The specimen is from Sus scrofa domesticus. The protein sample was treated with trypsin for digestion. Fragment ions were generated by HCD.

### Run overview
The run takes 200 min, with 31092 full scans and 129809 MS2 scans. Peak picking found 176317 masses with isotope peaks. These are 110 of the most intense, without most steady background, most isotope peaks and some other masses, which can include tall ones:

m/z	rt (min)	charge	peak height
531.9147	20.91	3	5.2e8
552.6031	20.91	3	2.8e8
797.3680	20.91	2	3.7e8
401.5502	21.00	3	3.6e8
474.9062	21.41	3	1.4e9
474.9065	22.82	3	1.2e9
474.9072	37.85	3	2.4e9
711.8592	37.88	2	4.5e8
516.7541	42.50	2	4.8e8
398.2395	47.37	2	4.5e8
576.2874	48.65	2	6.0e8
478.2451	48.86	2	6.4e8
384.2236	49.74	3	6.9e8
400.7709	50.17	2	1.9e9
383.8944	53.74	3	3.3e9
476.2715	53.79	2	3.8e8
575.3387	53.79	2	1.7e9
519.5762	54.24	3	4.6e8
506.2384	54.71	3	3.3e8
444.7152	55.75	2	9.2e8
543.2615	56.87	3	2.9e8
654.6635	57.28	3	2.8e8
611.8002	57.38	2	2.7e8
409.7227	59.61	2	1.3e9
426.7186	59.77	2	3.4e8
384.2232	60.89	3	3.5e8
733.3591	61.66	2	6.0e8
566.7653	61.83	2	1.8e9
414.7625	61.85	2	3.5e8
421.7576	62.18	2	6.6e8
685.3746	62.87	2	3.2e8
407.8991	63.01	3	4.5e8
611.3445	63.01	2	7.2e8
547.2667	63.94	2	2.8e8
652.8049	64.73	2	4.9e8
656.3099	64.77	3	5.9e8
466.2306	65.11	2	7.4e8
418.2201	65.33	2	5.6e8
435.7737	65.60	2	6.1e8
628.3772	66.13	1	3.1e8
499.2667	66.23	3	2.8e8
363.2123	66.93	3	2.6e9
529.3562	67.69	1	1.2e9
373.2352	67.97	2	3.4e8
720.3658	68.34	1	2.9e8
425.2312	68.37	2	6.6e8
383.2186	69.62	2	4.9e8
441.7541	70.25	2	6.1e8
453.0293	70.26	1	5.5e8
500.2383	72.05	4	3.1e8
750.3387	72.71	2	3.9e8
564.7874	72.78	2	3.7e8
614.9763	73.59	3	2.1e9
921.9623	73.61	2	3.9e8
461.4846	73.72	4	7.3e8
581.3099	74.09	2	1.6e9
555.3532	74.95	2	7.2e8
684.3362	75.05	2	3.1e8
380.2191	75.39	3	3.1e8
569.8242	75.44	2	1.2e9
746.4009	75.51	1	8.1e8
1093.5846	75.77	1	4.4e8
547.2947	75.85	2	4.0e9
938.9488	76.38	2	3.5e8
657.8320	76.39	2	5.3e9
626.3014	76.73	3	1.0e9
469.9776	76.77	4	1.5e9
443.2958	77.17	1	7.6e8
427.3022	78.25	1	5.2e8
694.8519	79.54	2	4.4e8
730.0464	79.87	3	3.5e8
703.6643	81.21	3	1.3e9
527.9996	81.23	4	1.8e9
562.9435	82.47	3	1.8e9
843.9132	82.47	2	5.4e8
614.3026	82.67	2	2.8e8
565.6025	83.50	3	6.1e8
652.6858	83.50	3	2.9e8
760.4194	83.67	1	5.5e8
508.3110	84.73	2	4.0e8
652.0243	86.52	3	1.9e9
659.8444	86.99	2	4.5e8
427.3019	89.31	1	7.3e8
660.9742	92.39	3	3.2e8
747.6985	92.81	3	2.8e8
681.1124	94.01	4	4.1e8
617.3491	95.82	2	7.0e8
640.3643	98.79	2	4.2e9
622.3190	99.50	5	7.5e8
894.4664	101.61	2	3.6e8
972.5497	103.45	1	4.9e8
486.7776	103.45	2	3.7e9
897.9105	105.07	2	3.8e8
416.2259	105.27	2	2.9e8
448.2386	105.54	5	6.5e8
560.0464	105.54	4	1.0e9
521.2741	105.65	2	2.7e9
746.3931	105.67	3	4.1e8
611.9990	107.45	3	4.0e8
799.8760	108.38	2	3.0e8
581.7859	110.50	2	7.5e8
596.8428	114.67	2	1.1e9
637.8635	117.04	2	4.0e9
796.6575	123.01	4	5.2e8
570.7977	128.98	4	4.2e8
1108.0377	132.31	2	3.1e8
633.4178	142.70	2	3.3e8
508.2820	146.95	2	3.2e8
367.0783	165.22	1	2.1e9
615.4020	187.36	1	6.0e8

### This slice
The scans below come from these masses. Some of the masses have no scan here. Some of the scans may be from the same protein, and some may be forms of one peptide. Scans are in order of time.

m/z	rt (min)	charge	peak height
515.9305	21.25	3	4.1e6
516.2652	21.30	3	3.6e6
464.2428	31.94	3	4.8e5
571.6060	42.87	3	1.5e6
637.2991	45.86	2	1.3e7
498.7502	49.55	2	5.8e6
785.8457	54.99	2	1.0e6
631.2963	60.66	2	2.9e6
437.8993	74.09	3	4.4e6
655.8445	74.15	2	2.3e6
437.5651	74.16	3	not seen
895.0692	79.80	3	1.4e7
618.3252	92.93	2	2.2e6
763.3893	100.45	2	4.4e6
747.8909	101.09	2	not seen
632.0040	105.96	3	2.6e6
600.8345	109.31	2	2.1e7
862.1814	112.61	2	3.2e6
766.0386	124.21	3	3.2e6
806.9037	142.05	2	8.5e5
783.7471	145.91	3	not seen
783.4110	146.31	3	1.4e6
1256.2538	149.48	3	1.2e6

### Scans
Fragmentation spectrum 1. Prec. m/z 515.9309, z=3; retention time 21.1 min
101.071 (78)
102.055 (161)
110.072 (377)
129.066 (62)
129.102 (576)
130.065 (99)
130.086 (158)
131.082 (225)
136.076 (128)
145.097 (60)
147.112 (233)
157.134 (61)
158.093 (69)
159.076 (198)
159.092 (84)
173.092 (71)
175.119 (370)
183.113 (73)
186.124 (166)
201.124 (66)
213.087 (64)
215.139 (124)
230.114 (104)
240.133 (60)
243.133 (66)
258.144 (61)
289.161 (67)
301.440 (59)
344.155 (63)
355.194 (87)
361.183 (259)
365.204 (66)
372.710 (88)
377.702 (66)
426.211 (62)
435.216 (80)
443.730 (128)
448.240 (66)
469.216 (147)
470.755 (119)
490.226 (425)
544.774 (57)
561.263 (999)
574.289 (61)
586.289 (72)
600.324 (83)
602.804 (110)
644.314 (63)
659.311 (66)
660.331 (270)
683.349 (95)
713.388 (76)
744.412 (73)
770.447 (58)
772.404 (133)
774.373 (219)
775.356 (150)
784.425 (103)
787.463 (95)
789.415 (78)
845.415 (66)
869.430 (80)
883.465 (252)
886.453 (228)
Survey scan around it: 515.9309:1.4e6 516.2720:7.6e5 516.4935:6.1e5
Possible sequences:
1. RKWETANVAEGER: almost certain
Fragment assignments: {"Imm-E": 102.055, "int TA-28": 145.097, "y1-17": 158.093, "Imm-W": 159.092, "int TA": 173.092, "y1": 175.119, "y3-17": 344.155, "y3": 361.183, "b6-18^2": 377.702, "b7-17^2": 435.216, "b7^2": 443.730, "y4": 490.226, "y5": 561.263, "b4": 600.324, "y6": 660.331, "a6": 744.412, "b6": 772.404, "y7": 774.373, "y8": 845.415, "b7-17": 869.430, "b7": 886.453}

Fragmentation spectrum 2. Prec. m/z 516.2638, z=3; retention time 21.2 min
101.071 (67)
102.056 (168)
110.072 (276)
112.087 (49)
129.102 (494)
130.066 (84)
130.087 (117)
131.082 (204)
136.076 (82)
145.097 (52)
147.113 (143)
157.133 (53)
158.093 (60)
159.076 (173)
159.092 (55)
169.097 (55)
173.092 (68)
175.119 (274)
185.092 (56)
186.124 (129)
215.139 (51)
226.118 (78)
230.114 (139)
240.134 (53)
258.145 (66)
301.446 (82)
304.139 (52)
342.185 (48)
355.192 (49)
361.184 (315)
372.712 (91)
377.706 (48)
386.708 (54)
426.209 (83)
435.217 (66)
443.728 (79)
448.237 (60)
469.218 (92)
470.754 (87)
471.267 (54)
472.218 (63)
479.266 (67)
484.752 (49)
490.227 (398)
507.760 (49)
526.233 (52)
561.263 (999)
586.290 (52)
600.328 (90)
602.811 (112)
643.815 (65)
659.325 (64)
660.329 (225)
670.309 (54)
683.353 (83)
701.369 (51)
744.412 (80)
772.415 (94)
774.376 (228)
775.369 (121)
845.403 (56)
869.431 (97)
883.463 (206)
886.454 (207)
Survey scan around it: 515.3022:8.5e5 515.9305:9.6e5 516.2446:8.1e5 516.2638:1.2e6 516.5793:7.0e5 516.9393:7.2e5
Possible sequences:
1. RKWETANVAEGER via the M+1 peak: almost certain
Fragment assignments: {"Imm-E": 102.056, "Imm-R-17": 112.087, "int TA-28": 145.097, "y1-17": 158.093, "Imm-W": 159.092, "int TA": 173.092, "y1": 175.119, "b5-18^2": 342.185, "y3": 361.184, "b6-18^2": 377.706, "b6^2": 386.708, "b7-17^2": 435.217, "b7^2": 443.728, "y4-18": 472.218, "b8-17^2": 484.752, "y4": 490.227, "y5": 561.263, "b4": 600.328, "y6": 660.329, "b5": 701.369, "a6": 744.412, "b6": 772.415, "y7": 774.376, "y8": 845.403, "b7-17": 869.431, "b7": 886.454}

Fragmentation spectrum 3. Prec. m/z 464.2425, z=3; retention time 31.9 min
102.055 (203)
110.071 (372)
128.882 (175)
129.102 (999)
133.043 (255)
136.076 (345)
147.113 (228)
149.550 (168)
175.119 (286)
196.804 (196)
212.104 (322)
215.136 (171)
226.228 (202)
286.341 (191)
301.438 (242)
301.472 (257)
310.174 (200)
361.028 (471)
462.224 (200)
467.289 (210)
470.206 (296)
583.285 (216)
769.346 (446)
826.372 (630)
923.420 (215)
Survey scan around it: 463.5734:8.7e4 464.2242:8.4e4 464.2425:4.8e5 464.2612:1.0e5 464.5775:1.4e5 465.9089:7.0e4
Possible sequences:
1. KKPNPGGELC[Carbamidomethyl]YK: almost certain
Fragment assignments: {"Imm-E": 102.055, "b2^2": 129.102, "Imm-C(cam)": 133.043, "Imm-Y": 136.076, "y1": 147.113, "y2": 310.174, "y8^2": 462.224, "y3": 470.206, "y4": 583.285, "y6": 769.346, "y7": 826.372, "y8": 923.420}

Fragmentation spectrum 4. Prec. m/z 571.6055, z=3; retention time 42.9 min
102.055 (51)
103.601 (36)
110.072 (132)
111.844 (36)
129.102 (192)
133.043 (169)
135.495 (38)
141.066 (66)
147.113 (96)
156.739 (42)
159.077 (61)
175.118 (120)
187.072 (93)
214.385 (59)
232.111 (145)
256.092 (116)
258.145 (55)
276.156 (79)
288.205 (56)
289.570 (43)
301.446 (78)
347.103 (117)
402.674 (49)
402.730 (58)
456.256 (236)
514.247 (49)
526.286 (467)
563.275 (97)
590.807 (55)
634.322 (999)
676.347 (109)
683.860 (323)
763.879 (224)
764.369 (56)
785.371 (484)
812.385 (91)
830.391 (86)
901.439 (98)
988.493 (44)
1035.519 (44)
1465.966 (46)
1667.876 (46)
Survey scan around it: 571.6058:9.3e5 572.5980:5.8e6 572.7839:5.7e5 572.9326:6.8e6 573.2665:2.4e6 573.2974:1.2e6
Possible sequences:
1. ADC[Carbamidomethyl]VSEPVNREPPSR: almost certain
Fragment assignments: {"Imm-E": 102.055, "Imm-C(cam)": 133.043, "a2": 159.077, "y1": 175.118, "b2": 187.072, "b3": 347.103, "y4": 456.256, "y9^2": 526.286, "y10^2": 590.807, "y11^2": 634.322, "y12^2": 683.860, "y13^2": 763.879, "y14-18^2": 812.385}

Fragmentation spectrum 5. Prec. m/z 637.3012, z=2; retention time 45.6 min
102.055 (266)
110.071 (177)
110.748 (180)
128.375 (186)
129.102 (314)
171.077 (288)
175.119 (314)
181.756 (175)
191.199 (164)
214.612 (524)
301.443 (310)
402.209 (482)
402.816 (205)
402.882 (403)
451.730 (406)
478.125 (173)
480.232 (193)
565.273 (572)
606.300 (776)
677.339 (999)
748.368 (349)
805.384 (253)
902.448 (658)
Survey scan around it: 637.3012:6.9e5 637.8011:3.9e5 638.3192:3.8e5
Possible sequences: no confident match

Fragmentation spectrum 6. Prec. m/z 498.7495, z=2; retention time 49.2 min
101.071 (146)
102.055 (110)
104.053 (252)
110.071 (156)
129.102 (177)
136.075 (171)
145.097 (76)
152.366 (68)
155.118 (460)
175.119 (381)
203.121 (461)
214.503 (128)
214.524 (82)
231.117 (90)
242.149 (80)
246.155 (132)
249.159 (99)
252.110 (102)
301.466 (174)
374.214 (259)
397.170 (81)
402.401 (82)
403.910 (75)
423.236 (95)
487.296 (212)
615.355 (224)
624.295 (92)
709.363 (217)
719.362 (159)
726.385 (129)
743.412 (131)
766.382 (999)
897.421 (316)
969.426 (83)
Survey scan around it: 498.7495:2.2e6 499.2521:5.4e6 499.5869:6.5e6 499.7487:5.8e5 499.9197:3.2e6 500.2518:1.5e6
Possible sequences:
1. VMGSAQTFR: almost certain
Fragment assignments: {"Imm-Q": 101.071, "Imm-M": 104.053, "y1": 175.119, "a2": 203.121, "b2": 231.117, "y3": 423.236, "y6": 709.363, "y7": 766.382, "y8": 897.421}

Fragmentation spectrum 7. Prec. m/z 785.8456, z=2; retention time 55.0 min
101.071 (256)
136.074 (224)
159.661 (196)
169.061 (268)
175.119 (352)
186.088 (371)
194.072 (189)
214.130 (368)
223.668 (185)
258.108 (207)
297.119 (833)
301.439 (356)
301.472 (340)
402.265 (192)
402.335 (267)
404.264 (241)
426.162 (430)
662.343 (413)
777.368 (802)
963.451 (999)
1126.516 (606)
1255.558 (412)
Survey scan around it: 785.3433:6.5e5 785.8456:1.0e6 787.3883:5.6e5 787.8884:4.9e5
Possible sequences:
1. EGQEYWDEETRK via the M+1 peak: almost certain
Fragment assignments: {"Imm-Q": 101.071, "Imm-Y": 136.074, "b2-18": 169.061, "int GQ": 186.088, "int QE": 258.108, "b3-18": 297.119, "y3": 404.264, "b4-18": 426.162, "y5": 662.343, "y6": 777.368, "y7": 963.451, "y8": 1126.516, "y9": 1255.558}

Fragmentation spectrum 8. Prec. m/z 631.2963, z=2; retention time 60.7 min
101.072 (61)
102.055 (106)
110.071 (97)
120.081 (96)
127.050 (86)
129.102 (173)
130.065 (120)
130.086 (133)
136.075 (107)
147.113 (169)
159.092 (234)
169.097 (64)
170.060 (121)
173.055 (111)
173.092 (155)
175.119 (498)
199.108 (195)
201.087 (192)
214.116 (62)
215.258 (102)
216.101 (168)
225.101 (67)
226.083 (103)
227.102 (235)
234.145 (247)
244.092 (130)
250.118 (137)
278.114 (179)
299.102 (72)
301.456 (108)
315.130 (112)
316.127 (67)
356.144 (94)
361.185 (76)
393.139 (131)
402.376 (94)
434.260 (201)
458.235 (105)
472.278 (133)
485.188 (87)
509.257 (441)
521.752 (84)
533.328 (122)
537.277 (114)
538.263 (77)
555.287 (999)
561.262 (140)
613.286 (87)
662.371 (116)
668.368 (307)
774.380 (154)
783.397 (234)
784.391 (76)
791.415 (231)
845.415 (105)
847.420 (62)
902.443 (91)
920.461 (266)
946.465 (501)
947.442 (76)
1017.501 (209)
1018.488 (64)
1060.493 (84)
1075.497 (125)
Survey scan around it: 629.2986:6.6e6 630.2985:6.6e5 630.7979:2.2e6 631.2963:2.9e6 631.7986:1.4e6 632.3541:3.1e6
Relative to scan 1, the neutral mass is about 284.19 Da lighter. Recurring here: that scan's y1, y3, y5, y7 and y8. Shifted by that mass: scan 1's b4 to 316.127 (b2 here).
Possible sequences:
1. WETANVAEGER: highly likely
Fragment assignments: {"Imm-E": 102.055, "Imm-W": 159.092, "y1": 175.119, "b2": 316.127, "y3": 361.185, "y10^2": 538.263, "y5": 561.262, "y7": 774.380, "y8": 845.415, "y9": 946.465, "y10": 1075.497}

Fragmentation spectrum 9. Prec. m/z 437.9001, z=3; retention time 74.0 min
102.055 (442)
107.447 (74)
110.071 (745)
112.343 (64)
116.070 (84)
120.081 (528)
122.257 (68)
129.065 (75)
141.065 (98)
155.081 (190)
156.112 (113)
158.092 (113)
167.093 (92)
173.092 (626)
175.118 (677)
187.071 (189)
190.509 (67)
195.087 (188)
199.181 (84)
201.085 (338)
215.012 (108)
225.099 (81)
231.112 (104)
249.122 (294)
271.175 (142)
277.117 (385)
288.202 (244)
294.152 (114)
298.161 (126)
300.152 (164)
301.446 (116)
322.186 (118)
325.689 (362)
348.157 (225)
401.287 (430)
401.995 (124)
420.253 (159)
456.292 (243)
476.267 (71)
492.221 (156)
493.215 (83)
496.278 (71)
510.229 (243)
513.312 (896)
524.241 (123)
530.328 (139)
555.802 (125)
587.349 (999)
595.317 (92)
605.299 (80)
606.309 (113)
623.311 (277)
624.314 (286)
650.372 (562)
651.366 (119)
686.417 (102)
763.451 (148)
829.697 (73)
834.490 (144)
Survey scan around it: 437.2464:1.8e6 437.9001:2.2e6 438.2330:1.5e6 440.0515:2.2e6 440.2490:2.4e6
Possible sequences:
1. AEFEALHGPALR via the M+1 peak: almost certain
Fragment assignments: {"Imm-E": 102.055, "Imm-H": 110.071, "Imm-F": 120.081, "int GP": 155.081, "y1-17": 158.092, "int HG-28": 167.093, "a2": 173.092, "y1": 175.118, "int HG": 195.087, "b2": 201.085, "int EF-28": 249.122, "y2-17": 271.175, "int EF": 277.117, "y2": 288.202, "int ALH": 322.186, "y6^2": 325.689, "b3": 348.157, "y4": 456.292, "y5": 513.312, "y10^2": 555.802, "y6": 650.372, "y7": 763.451, "y8": 834.490}

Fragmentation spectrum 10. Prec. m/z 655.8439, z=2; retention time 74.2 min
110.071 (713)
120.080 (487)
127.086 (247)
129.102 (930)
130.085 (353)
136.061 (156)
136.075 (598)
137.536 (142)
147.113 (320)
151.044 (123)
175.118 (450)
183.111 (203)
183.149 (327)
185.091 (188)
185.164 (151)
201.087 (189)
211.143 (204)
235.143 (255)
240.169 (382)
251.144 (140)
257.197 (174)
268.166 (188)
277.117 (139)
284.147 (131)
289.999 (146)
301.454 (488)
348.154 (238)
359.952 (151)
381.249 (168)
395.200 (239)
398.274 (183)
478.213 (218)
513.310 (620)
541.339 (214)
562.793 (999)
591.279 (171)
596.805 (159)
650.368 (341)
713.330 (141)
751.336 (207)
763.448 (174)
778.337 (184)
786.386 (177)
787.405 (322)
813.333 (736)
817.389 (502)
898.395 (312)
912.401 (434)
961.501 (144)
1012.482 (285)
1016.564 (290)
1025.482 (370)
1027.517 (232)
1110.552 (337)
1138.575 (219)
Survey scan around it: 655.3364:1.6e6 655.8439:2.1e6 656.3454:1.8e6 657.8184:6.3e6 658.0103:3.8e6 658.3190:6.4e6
Possible sequences:
1. AEFEALHGPALR: almost certain
Fragment assignments: {"Imm-H": 110.071, "Imm-F": 120.080, "y1": 175.118, "b2": 201.087, "b3": 348.154, "y5": 513.310, "y6": 650.368, "y7": 763.448}

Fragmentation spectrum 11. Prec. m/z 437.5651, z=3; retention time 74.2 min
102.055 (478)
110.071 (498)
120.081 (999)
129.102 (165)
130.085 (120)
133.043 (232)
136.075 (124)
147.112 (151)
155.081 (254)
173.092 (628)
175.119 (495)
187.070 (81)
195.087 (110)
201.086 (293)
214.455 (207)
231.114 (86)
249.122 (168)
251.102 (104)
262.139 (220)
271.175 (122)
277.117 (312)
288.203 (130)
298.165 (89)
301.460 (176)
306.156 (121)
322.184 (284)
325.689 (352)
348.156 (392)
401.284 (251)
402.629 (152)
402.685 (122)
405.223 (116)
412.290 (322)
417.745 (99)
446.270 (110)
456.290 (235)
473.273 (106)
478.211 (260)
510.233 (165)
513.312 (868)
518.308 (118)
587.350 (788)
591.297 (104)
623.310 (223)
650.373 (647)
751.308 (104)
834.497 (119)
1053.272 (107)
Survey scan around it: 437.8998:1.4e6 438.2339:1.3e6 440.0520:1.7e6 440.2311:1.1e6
Same neutral mass as scan 10, in a different charge state and at about the same time. Recurring here: scan 10's b2, b3, y1, y5 and y6.
Possible sequences:
1. AEFEALHGPALR: almost certain
Fragment assignments: {"Imm-E": 102.055, "Imm-H": 110.071, "Imm-F": 120.081, "int GP": 155.081, "a2": 173.092, "y1": 175.119, "int HG": 195.087, "b2": 201.086, "int EF-28": 249.122, "y2-17": 271.175, "int EF": 277.117, "y2": 288.203, "int ALH": 322.184, "y6^2": 325.689, "b3": 348.156, "int LHGP": 405.223, "y8^2": 417.745, "y4": 456.290, "y9-18^2": 473.273, "y5": 513.312, "y6": 650.373, "y8": 834.497}

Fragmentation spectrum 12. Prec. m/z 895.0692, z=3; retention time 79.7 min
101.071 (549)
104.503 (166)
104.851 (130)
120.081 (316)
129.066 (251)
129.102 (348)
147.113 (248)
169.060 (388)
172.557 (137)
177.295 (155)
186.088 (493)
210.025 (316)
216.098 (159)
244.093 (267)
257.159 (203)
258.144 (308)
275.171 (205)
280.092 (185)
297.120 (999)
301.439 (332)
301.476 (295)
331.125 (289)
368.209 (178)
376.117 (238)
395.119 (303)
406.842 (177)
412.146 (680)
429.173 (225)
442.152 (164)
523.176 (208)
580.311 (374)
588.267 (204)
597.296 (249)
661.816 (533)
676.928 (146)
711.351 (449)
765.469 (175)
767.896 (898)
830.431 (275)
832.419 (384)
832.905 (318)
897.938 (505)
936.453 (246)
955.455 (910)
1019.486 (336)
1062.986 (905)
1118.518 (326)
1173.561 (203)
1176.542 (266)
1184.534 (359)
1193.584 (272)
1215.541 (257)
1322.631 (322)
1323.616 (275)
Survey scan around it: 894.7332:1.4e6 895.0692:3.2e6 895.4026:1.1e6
Possible sequences:
1. EGQDQSQDMELVETRPSGDGTFQK via the M+1 peak: highly likely
Fragment assignments: {"Imm-Q": 101.071, "Imm-F": 120.081, "y1-18": 129.102, "y1": 147.113, "b2-18": 169.060, "int GQ": 186.088, "int QS": 216.098, "int QD": 244.093, "y2-18": 257.159, "y2-17": 258.144, "y2": 275.171, "b3-18": 297.120, "int DQS": 331.125, "int DME": 376.117, "b4-18": 412.146, "int GQDQ": 429.173, "y5": 580.311, "y11^2": 597.296, "y12^2": 661.816, "y13^2": 711.351, "y14^2": 767.896, "y15^2": 832.419, "y16^2": 897.938, "y9": 936.453, "y17^2": 955.455, "y18^2": 1019.486, "y19^2": 1062.986, "y20-17^2": 1118.518, "y11-17": 1176.542, "y21^2": 1184.534, "y11": 1193.584, "y12": 1322.631}

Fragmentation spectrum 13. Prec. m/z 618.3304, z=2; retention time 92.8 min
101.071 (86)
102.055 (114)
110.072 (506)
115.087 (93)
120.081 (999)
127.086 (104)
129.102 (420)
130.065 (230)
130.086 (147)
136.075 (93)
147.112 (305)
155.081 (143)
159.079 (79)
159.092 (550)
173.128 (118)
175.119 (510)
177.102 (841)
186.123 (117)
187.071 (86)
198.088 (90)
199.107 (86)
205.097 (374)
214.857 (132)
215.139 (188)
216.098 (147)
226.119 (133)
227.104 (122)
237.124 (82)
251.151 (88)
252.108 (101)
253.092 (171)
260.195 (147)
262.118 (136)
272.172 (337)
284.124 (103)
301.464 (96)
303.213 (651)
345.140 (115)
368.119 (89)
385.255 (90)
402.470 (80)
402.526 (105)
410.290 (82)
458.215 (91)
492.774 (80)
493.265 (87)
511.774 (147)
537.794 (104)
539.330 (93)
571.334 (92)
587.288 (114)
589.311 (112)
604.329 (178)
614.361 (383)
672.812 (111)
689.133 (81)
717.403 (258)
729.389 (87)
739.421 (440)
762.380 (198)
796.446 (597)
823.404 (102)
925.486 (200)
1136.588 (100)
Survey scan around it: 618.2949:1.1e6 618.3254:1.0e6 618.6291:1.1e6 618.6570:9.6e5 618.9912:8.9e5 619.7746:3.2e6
Possible sequences:
1. VGGPEGPAWLPR: almost certain
Fragment assignments: {"Imm-E": 102.055, "a2": 129.102, "Imm-W": 159.092, "y1": 175.119, "a3": 186.123, "int GPA": 226.119, "y2": 272.172, "int GPE": 284.124, "y3": 385.255, "y9^2": 511.774, "y4": 571.334, "y6": 739.421, "y7": 796.446, "y8": 925.486, "y11": 1136.588}

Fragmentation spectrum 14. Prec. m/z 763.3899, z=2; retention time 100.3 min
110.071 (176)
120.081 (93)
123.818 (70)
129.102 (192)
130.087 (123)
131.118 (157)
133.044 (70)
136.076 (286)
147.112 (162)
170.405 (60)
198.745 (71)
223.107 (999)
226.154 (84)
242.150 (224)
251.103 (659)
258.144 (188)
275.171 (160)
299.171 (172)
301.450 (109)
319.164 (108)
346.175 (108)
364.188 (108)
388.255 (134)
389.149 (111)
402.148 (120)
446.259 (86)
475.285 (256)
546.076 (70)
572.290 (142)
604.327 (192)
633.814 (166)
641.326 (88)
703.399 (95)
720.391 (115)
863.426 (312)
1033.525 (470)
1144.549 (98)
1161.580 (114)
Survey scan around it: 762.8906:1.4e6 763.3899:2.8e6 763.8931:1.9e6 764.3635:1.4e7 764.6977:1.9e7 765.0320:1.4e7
Possible sequences:
1. SYLQGLC[Carbamidomethyl]VESLQK via the M+1 peak: almost certain
Fragment assignments: {"y1-18": 129.102, "y1-17": 130.087, "Imm-C(cam)": 133.044, "Imm-Y": 136.076, "y1": 147.112, "a2": 223.107, "int LQ": 242.150, "b2": 251.103, "y2-17": 258.144, "y2": 275.171, "int LQG": 299.171, "b3-18": 346.175, "b3": 364.188, "y3": 388.255, "int C[Carbamidomethyl]VE": 389.149, "y4": 475.285, "y10-18^2": 572.290, "y5": 604.327, "y6": 703.399, "y7": 863.426, "y9": 1033.525, "y10-17": 1144.549, "y10": 1161.580}

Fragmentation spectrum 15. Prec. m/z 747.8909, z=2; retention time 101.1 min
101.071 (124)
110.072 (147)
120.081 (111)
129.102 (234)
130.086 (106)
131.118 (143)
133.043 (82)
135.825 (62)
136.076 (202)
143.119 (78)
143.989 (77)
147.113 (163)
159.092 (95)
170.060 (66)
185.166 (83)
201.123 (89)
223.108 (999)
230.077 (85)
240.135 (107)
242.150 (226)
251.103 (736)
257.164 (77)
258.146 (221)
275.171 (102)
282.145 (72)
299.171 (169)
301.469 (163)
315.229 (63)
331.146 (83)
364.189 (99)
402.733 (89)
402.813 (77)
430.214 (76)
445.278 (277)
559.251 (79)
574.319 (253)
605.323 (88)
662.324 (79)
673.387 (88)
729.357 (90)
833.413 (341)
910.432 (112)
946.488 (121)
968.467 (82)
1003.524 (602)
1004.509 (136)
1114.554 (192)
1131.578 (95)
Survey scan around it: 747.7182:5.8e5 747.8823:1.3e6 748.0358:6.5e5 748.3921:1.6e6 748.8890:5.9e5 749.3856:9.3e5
Possible sequences:
1. SYLQGLC[Carbamidomethyl]VEGLQK: highly likely
Fragment assignments: {"Imm-Q": 101.071, "y1-18": 129.102, "y1-17": 130.086, "Imm-C(cam)": 133.043, "Imm-Y": 136.076, "y1": 147.113, "a2": 223.108, "int LQ": 242.150, "b2": 251.103, "y2-17": 258.146, "y2": 275.171, "int LQG": 299.171, "b3": 364.189, "int GLC[Carbamidomethyl]V": 430.214, "y4": 445.278, "y5": 574.319, "y6": 673.387, "y7": 833.413, "y8": 946.488, "y9": 1003.524, "y10-17": 1114.554, "y10": 1131.578}

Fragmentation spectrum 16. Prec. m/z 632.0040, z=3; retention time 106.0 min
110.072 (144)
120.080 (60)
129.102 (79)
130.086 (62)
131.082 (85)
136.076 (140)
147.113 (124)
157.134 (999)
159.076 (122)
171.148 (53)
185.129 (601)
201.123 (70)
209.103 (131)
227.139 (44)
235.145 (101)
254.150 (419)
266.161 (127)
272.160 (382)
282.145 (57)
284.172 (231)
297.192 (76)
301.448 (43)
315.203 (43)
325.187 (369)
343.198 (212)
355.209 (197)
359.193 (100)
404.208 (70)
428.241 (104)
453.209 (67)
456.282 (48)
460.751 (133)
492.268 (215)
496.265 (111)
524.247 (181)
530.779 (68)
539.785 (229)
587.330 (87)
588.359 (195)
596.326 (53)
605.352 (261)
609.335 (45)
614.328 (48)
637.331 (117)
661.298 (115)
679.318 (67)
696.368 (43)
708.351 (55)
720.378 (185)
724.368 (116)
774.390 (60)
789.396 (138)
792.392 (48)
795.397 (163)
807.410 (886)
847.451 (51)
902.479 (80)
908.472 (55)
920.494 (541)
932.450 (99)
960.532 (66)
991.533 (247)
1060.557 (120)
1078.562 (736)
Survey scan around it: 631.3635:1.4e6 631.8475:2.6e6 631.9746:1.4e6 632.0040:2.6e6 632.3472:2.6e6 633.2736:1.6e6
Possible sequences:
1. VYTDVQQVLSHLTHPR via the M+1 peak: about even
Fragment assignments: {"Imm-H": 110.072, "Imm-Y": 136.076, "a2": 235.145, "y4-18": 492.268, "y5-18": 605.352, "y14-17^2": 807.410, "y7": 847.451, "y8": 960.532}

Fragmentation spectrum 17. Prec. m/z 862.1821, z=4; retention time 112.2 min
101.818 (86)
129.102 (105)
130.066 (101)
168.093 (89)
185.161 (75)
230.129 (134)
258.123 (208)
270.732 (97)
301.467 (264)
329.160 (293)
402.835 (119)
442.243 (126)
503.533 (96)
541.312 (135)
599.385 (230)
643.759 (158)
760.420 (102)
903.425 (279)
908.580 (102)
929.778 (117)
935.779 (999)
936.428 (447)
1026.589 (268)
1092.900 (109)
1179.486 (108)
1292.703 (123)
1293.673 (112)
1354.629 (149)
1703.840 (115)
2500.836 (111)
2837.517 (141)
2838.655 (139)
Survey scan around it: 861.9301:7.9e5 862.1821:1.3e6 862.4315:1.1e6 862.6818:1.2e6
Possible sequences:
1. WAALVVPPGEEQSYTC[Carbamidomethyl]HVQHEGLQEPLTLR via the M+1 peak: highly likely
Fragment assignments: {"a2": 230.129, "b2": 258.123, "b3": 329.160, "b4": 442.243, "b5": 541.312, "y5": 599.385, "y13^2": 760.420, "y23^3": 903.425, "y24^3": 935.779, "y9": 1026.589, "y11": 1292.703, "y23^2": 1354.629}

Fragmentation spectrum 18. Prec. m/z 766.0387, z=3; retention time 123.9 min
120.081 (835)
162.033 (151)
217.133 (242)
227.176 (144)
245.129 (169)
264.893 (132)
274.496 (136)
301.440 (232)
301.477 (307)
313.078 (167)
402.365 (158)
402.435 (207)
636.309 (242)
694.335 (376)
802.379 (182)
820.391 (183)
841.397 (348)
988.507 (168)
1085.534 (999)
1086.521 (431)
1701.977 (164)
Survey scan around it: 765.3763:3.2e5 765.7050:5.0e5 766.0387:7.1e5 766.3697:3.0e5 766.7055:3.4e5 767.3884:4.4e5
Possible sequences:
1. IQHADAPSFATAPFFYMPQR via the M+1 peak: highly likely
Fragment assignments: {"Imm-F": 120.081, "int PF-28": 217.133, "int PF": 245.129, "b6": 636.309, "y5": 694.335, "b8-18": 802.379, "b8": 820.391, "y6": 841.397, "y8": 1085.534}

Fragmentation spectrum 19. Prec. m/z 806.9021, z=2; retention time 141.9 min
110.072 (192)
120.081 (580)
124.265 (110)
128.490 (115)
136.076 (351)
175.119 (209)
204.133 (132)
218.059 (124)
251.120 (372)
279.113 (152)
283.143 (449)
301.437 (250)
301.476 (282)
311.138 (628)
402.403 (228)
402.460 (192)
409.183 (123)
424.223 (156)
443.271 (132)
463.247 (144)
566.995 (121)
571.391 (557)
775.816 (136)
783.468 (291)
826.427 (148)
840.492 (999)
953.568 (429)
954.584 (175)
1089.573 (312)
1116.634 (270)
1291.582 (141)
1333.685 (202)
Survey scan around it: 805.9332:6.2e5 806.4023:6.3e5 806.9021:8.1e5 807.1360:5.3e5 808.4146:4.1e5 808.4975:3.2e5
Possible sequences:
1. MFGC[Carbamidomethyl]YLGPDGLLLR via the M+1 peak: almost certain
Fragment assignments: {"Imm-F": 120.081, "Imm-Y": 136.076, "y1": 175.119, "int GC[Carbamidomethyl]": 218.059, "a2": 251.120, "b2": 279.113, "y5": 571.391, "y7": 783.468, "y8": 840.492, "y9": 953.568, "y10": 1116.634, "y12": 1333.685}

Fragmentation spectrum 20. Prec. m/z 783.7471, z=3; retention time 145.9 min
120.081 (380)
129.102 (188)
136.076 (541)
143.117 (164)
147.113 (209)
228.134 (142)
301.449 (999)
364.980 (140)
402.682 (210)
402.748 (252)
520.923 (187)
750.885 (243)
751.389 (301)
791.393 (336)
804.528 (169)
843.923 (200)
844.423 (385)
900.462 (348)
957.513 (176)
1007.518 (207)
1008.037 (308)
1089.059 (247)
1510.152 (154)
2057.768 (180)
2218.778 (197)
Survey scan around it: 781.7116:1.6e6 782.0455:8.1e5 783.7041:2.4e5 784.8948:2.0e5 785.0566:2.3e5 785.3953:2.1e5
Possible sequences:
1. VAYTLLWPLRDLDTGEEVTR via the M+2 peak: highly likely
Fragment assignments: {"Imm-Y": 136.076, "a2": 143.117, "y13^2": 750.885, "y13^2 isotope": 751.389, "y7": 791.393, "y14^2": 843.923, "y14^2 isotope": 844.423, "y15^2": 900.462, "y17^2": 1007.518, "y18^2": 1089.059}

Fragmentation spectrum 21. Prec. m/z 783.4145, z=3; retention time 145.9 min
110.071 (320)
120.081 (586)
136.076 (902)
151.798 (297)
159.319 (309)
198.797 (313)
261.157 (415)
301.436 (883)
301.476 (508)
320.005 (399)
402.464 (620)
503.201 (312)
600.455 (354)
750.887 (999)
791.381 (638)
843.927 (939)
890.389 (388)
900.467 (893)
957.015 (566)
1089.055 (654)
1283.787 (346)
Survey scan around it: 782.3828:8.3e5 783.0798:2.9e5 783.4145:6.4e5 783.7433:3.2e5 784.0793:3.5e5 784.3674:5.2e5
Possible sequences:
1. VAYTLLWPLRDLDTGEEVTR via the M+1 peak: highly likely
Fragment assignments: {"Imm-Y": 136.076, "y13^2": 750.887, "y7": 791.381, "y14^2": 843.927, "y15^2": 900.467, "y16^2": 957.015, "y18^2": 1089.055}

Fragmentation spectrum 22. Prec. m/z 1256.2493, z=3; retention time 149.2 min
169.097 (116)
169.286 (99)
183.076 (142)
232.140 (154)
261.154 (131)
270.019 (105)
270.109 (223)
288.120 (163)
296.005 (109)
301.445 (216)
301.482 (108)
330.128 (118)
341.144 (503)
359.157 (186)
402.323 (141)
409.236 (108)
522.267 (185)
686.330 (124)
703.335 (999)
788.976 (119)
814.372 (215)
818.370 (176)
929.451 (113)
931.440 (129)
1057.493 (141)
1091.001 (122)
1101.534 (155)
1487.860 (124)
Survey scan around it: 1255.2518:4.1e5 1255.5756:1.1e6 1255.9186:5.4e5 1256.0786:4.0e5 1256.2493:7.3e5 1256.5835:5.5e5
Possible sequences:
1. DATAIC[Carbamidomethyl]QPSAGVHIVMPGYYSPESMGLLDPATSDGR via the M+3 peak: about even
2. DATAIC[Carbamidomethyl]Q[Deamidated]PSAGVHIVMPGYYSPESMGLLDPATSDGR via the M+2 peak: less likely
Fragment assignments, taking the likeliest candidate: {"int PA": 169.097, "y2": 232.140, "b3-18": 270.109, "b3": 288.120, "b4-18": 341.144, "b4": 359.157, "y7": 703.335, "y8": 818.370, "y9": 931.440, "b20-18^2": 1057.493, "y11": 1101.534}

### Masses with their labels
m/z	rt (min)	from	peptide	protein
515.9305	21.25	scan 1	RKWETANVAEGER	SLA-B
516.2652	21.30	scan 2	RKWETANVAEGER via the M+1 peak	SLA-B
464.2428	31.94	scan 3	KKPNPGGELC[Carbamidomethyl]YK	Tubulin--tyrosine ligase-like protein 12 (A0A480VQ00)
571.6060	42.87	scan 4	ADC[Carbamidomethyl]VSEPVNREPPSR	GPD2
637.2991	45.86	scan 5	not assigned	-
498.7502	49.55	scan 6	VMGSAQTFR	SLA-B
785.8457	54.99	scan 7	EGQEYWDEETRK via the M+1 peak	SLA-B
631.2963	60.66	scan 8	WETANVAEGER	SLA-B
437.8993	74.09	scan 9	AEFEALHGPALR via the M+1 peak	Tubulin--tyrosine ligase-like protein 12 (A0A480VQ00)
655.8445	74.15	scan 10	AEFEALHGPALR	Tubulin--tyrosine ligase-like protein 12 (A0A480VQ00)
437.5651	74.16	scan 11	AEFEALHGPALR	Tubulin--tyrosine ligase-like protein 12 (A0A480VQ00)
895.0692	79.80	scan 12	EGQDQSQDMELVETRPSGDGTFQK via the M+1 peak	-
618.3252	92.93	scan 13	VGGPEGPAWLPR	Tubulin--tyrosine ligase-like protein 12 (A0A480VQ00)
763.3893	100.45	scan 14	SYLQGLC[Carbamidomethyl]VESLQK via the M+1 peak	a variant or close relative of SLA-B
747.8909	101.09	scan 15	SYLQGLC[Carbamidomethyl]VEGLQK	SLA-B
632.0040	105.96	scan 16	VYTDVQQVLSHLTHPR via the M+1 peak (only a guess)	Tubulin--tyrosine ligase-like protein 12 (A0A480VQ00), if the peptide is right
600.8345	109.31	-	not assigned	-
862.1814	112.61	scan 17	WAALVVPPGEEQSYTC[Carbamidomethyl]HVQHEGLQEPLTLR via the M+1 peak	SLA-B
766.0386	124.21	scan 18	IQHADAPSFATAPFFYMPQR via the M+1 peak	Tubulin--tyrosine ligase-like protein 12 (A0A480VQ00)
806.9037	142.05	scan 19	MFGC[Carbamidomethyl]YLGPDGLLLR via the M+1 peak	SLA-B
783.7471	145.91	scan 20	VAYTLLWPLRDLDTGEEVTR via the M+2 peak	Tubulin--tyrosine ligase-like protein 12 (A0A480VQ00)
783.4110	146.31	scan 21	VAYTLLWPLRDLDTGEEVTR via the M+1 peak	Tubulin--tyrosine ligase-like protein 12 (A0A480VQ00)
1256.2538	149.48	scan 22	DATAIC[Carbamidomethyl]QPSAGVHIVMPGYYSPESMGLLDPATSDGR via the M+3 peak (only a guess)	GPD2, if the peptide is right

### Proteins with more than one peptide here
- Scans 1, 2, 6, 7, 8, 14, 15, 17 and 19: 8 peptides of MHC class I antigen (SLA-B, Q8MHU3) or of its close relatives.
- Scans 3, 9, 10, 11, 13, 18, 20 and 21: 5 peptides of Tubulin--tyrosine ligase-like protein 12 (A0A480VQ00). These scans cover residues 36-47, 97-108, 209-248 and 386-397 of its 654 residues. Scan 16 may belong here too.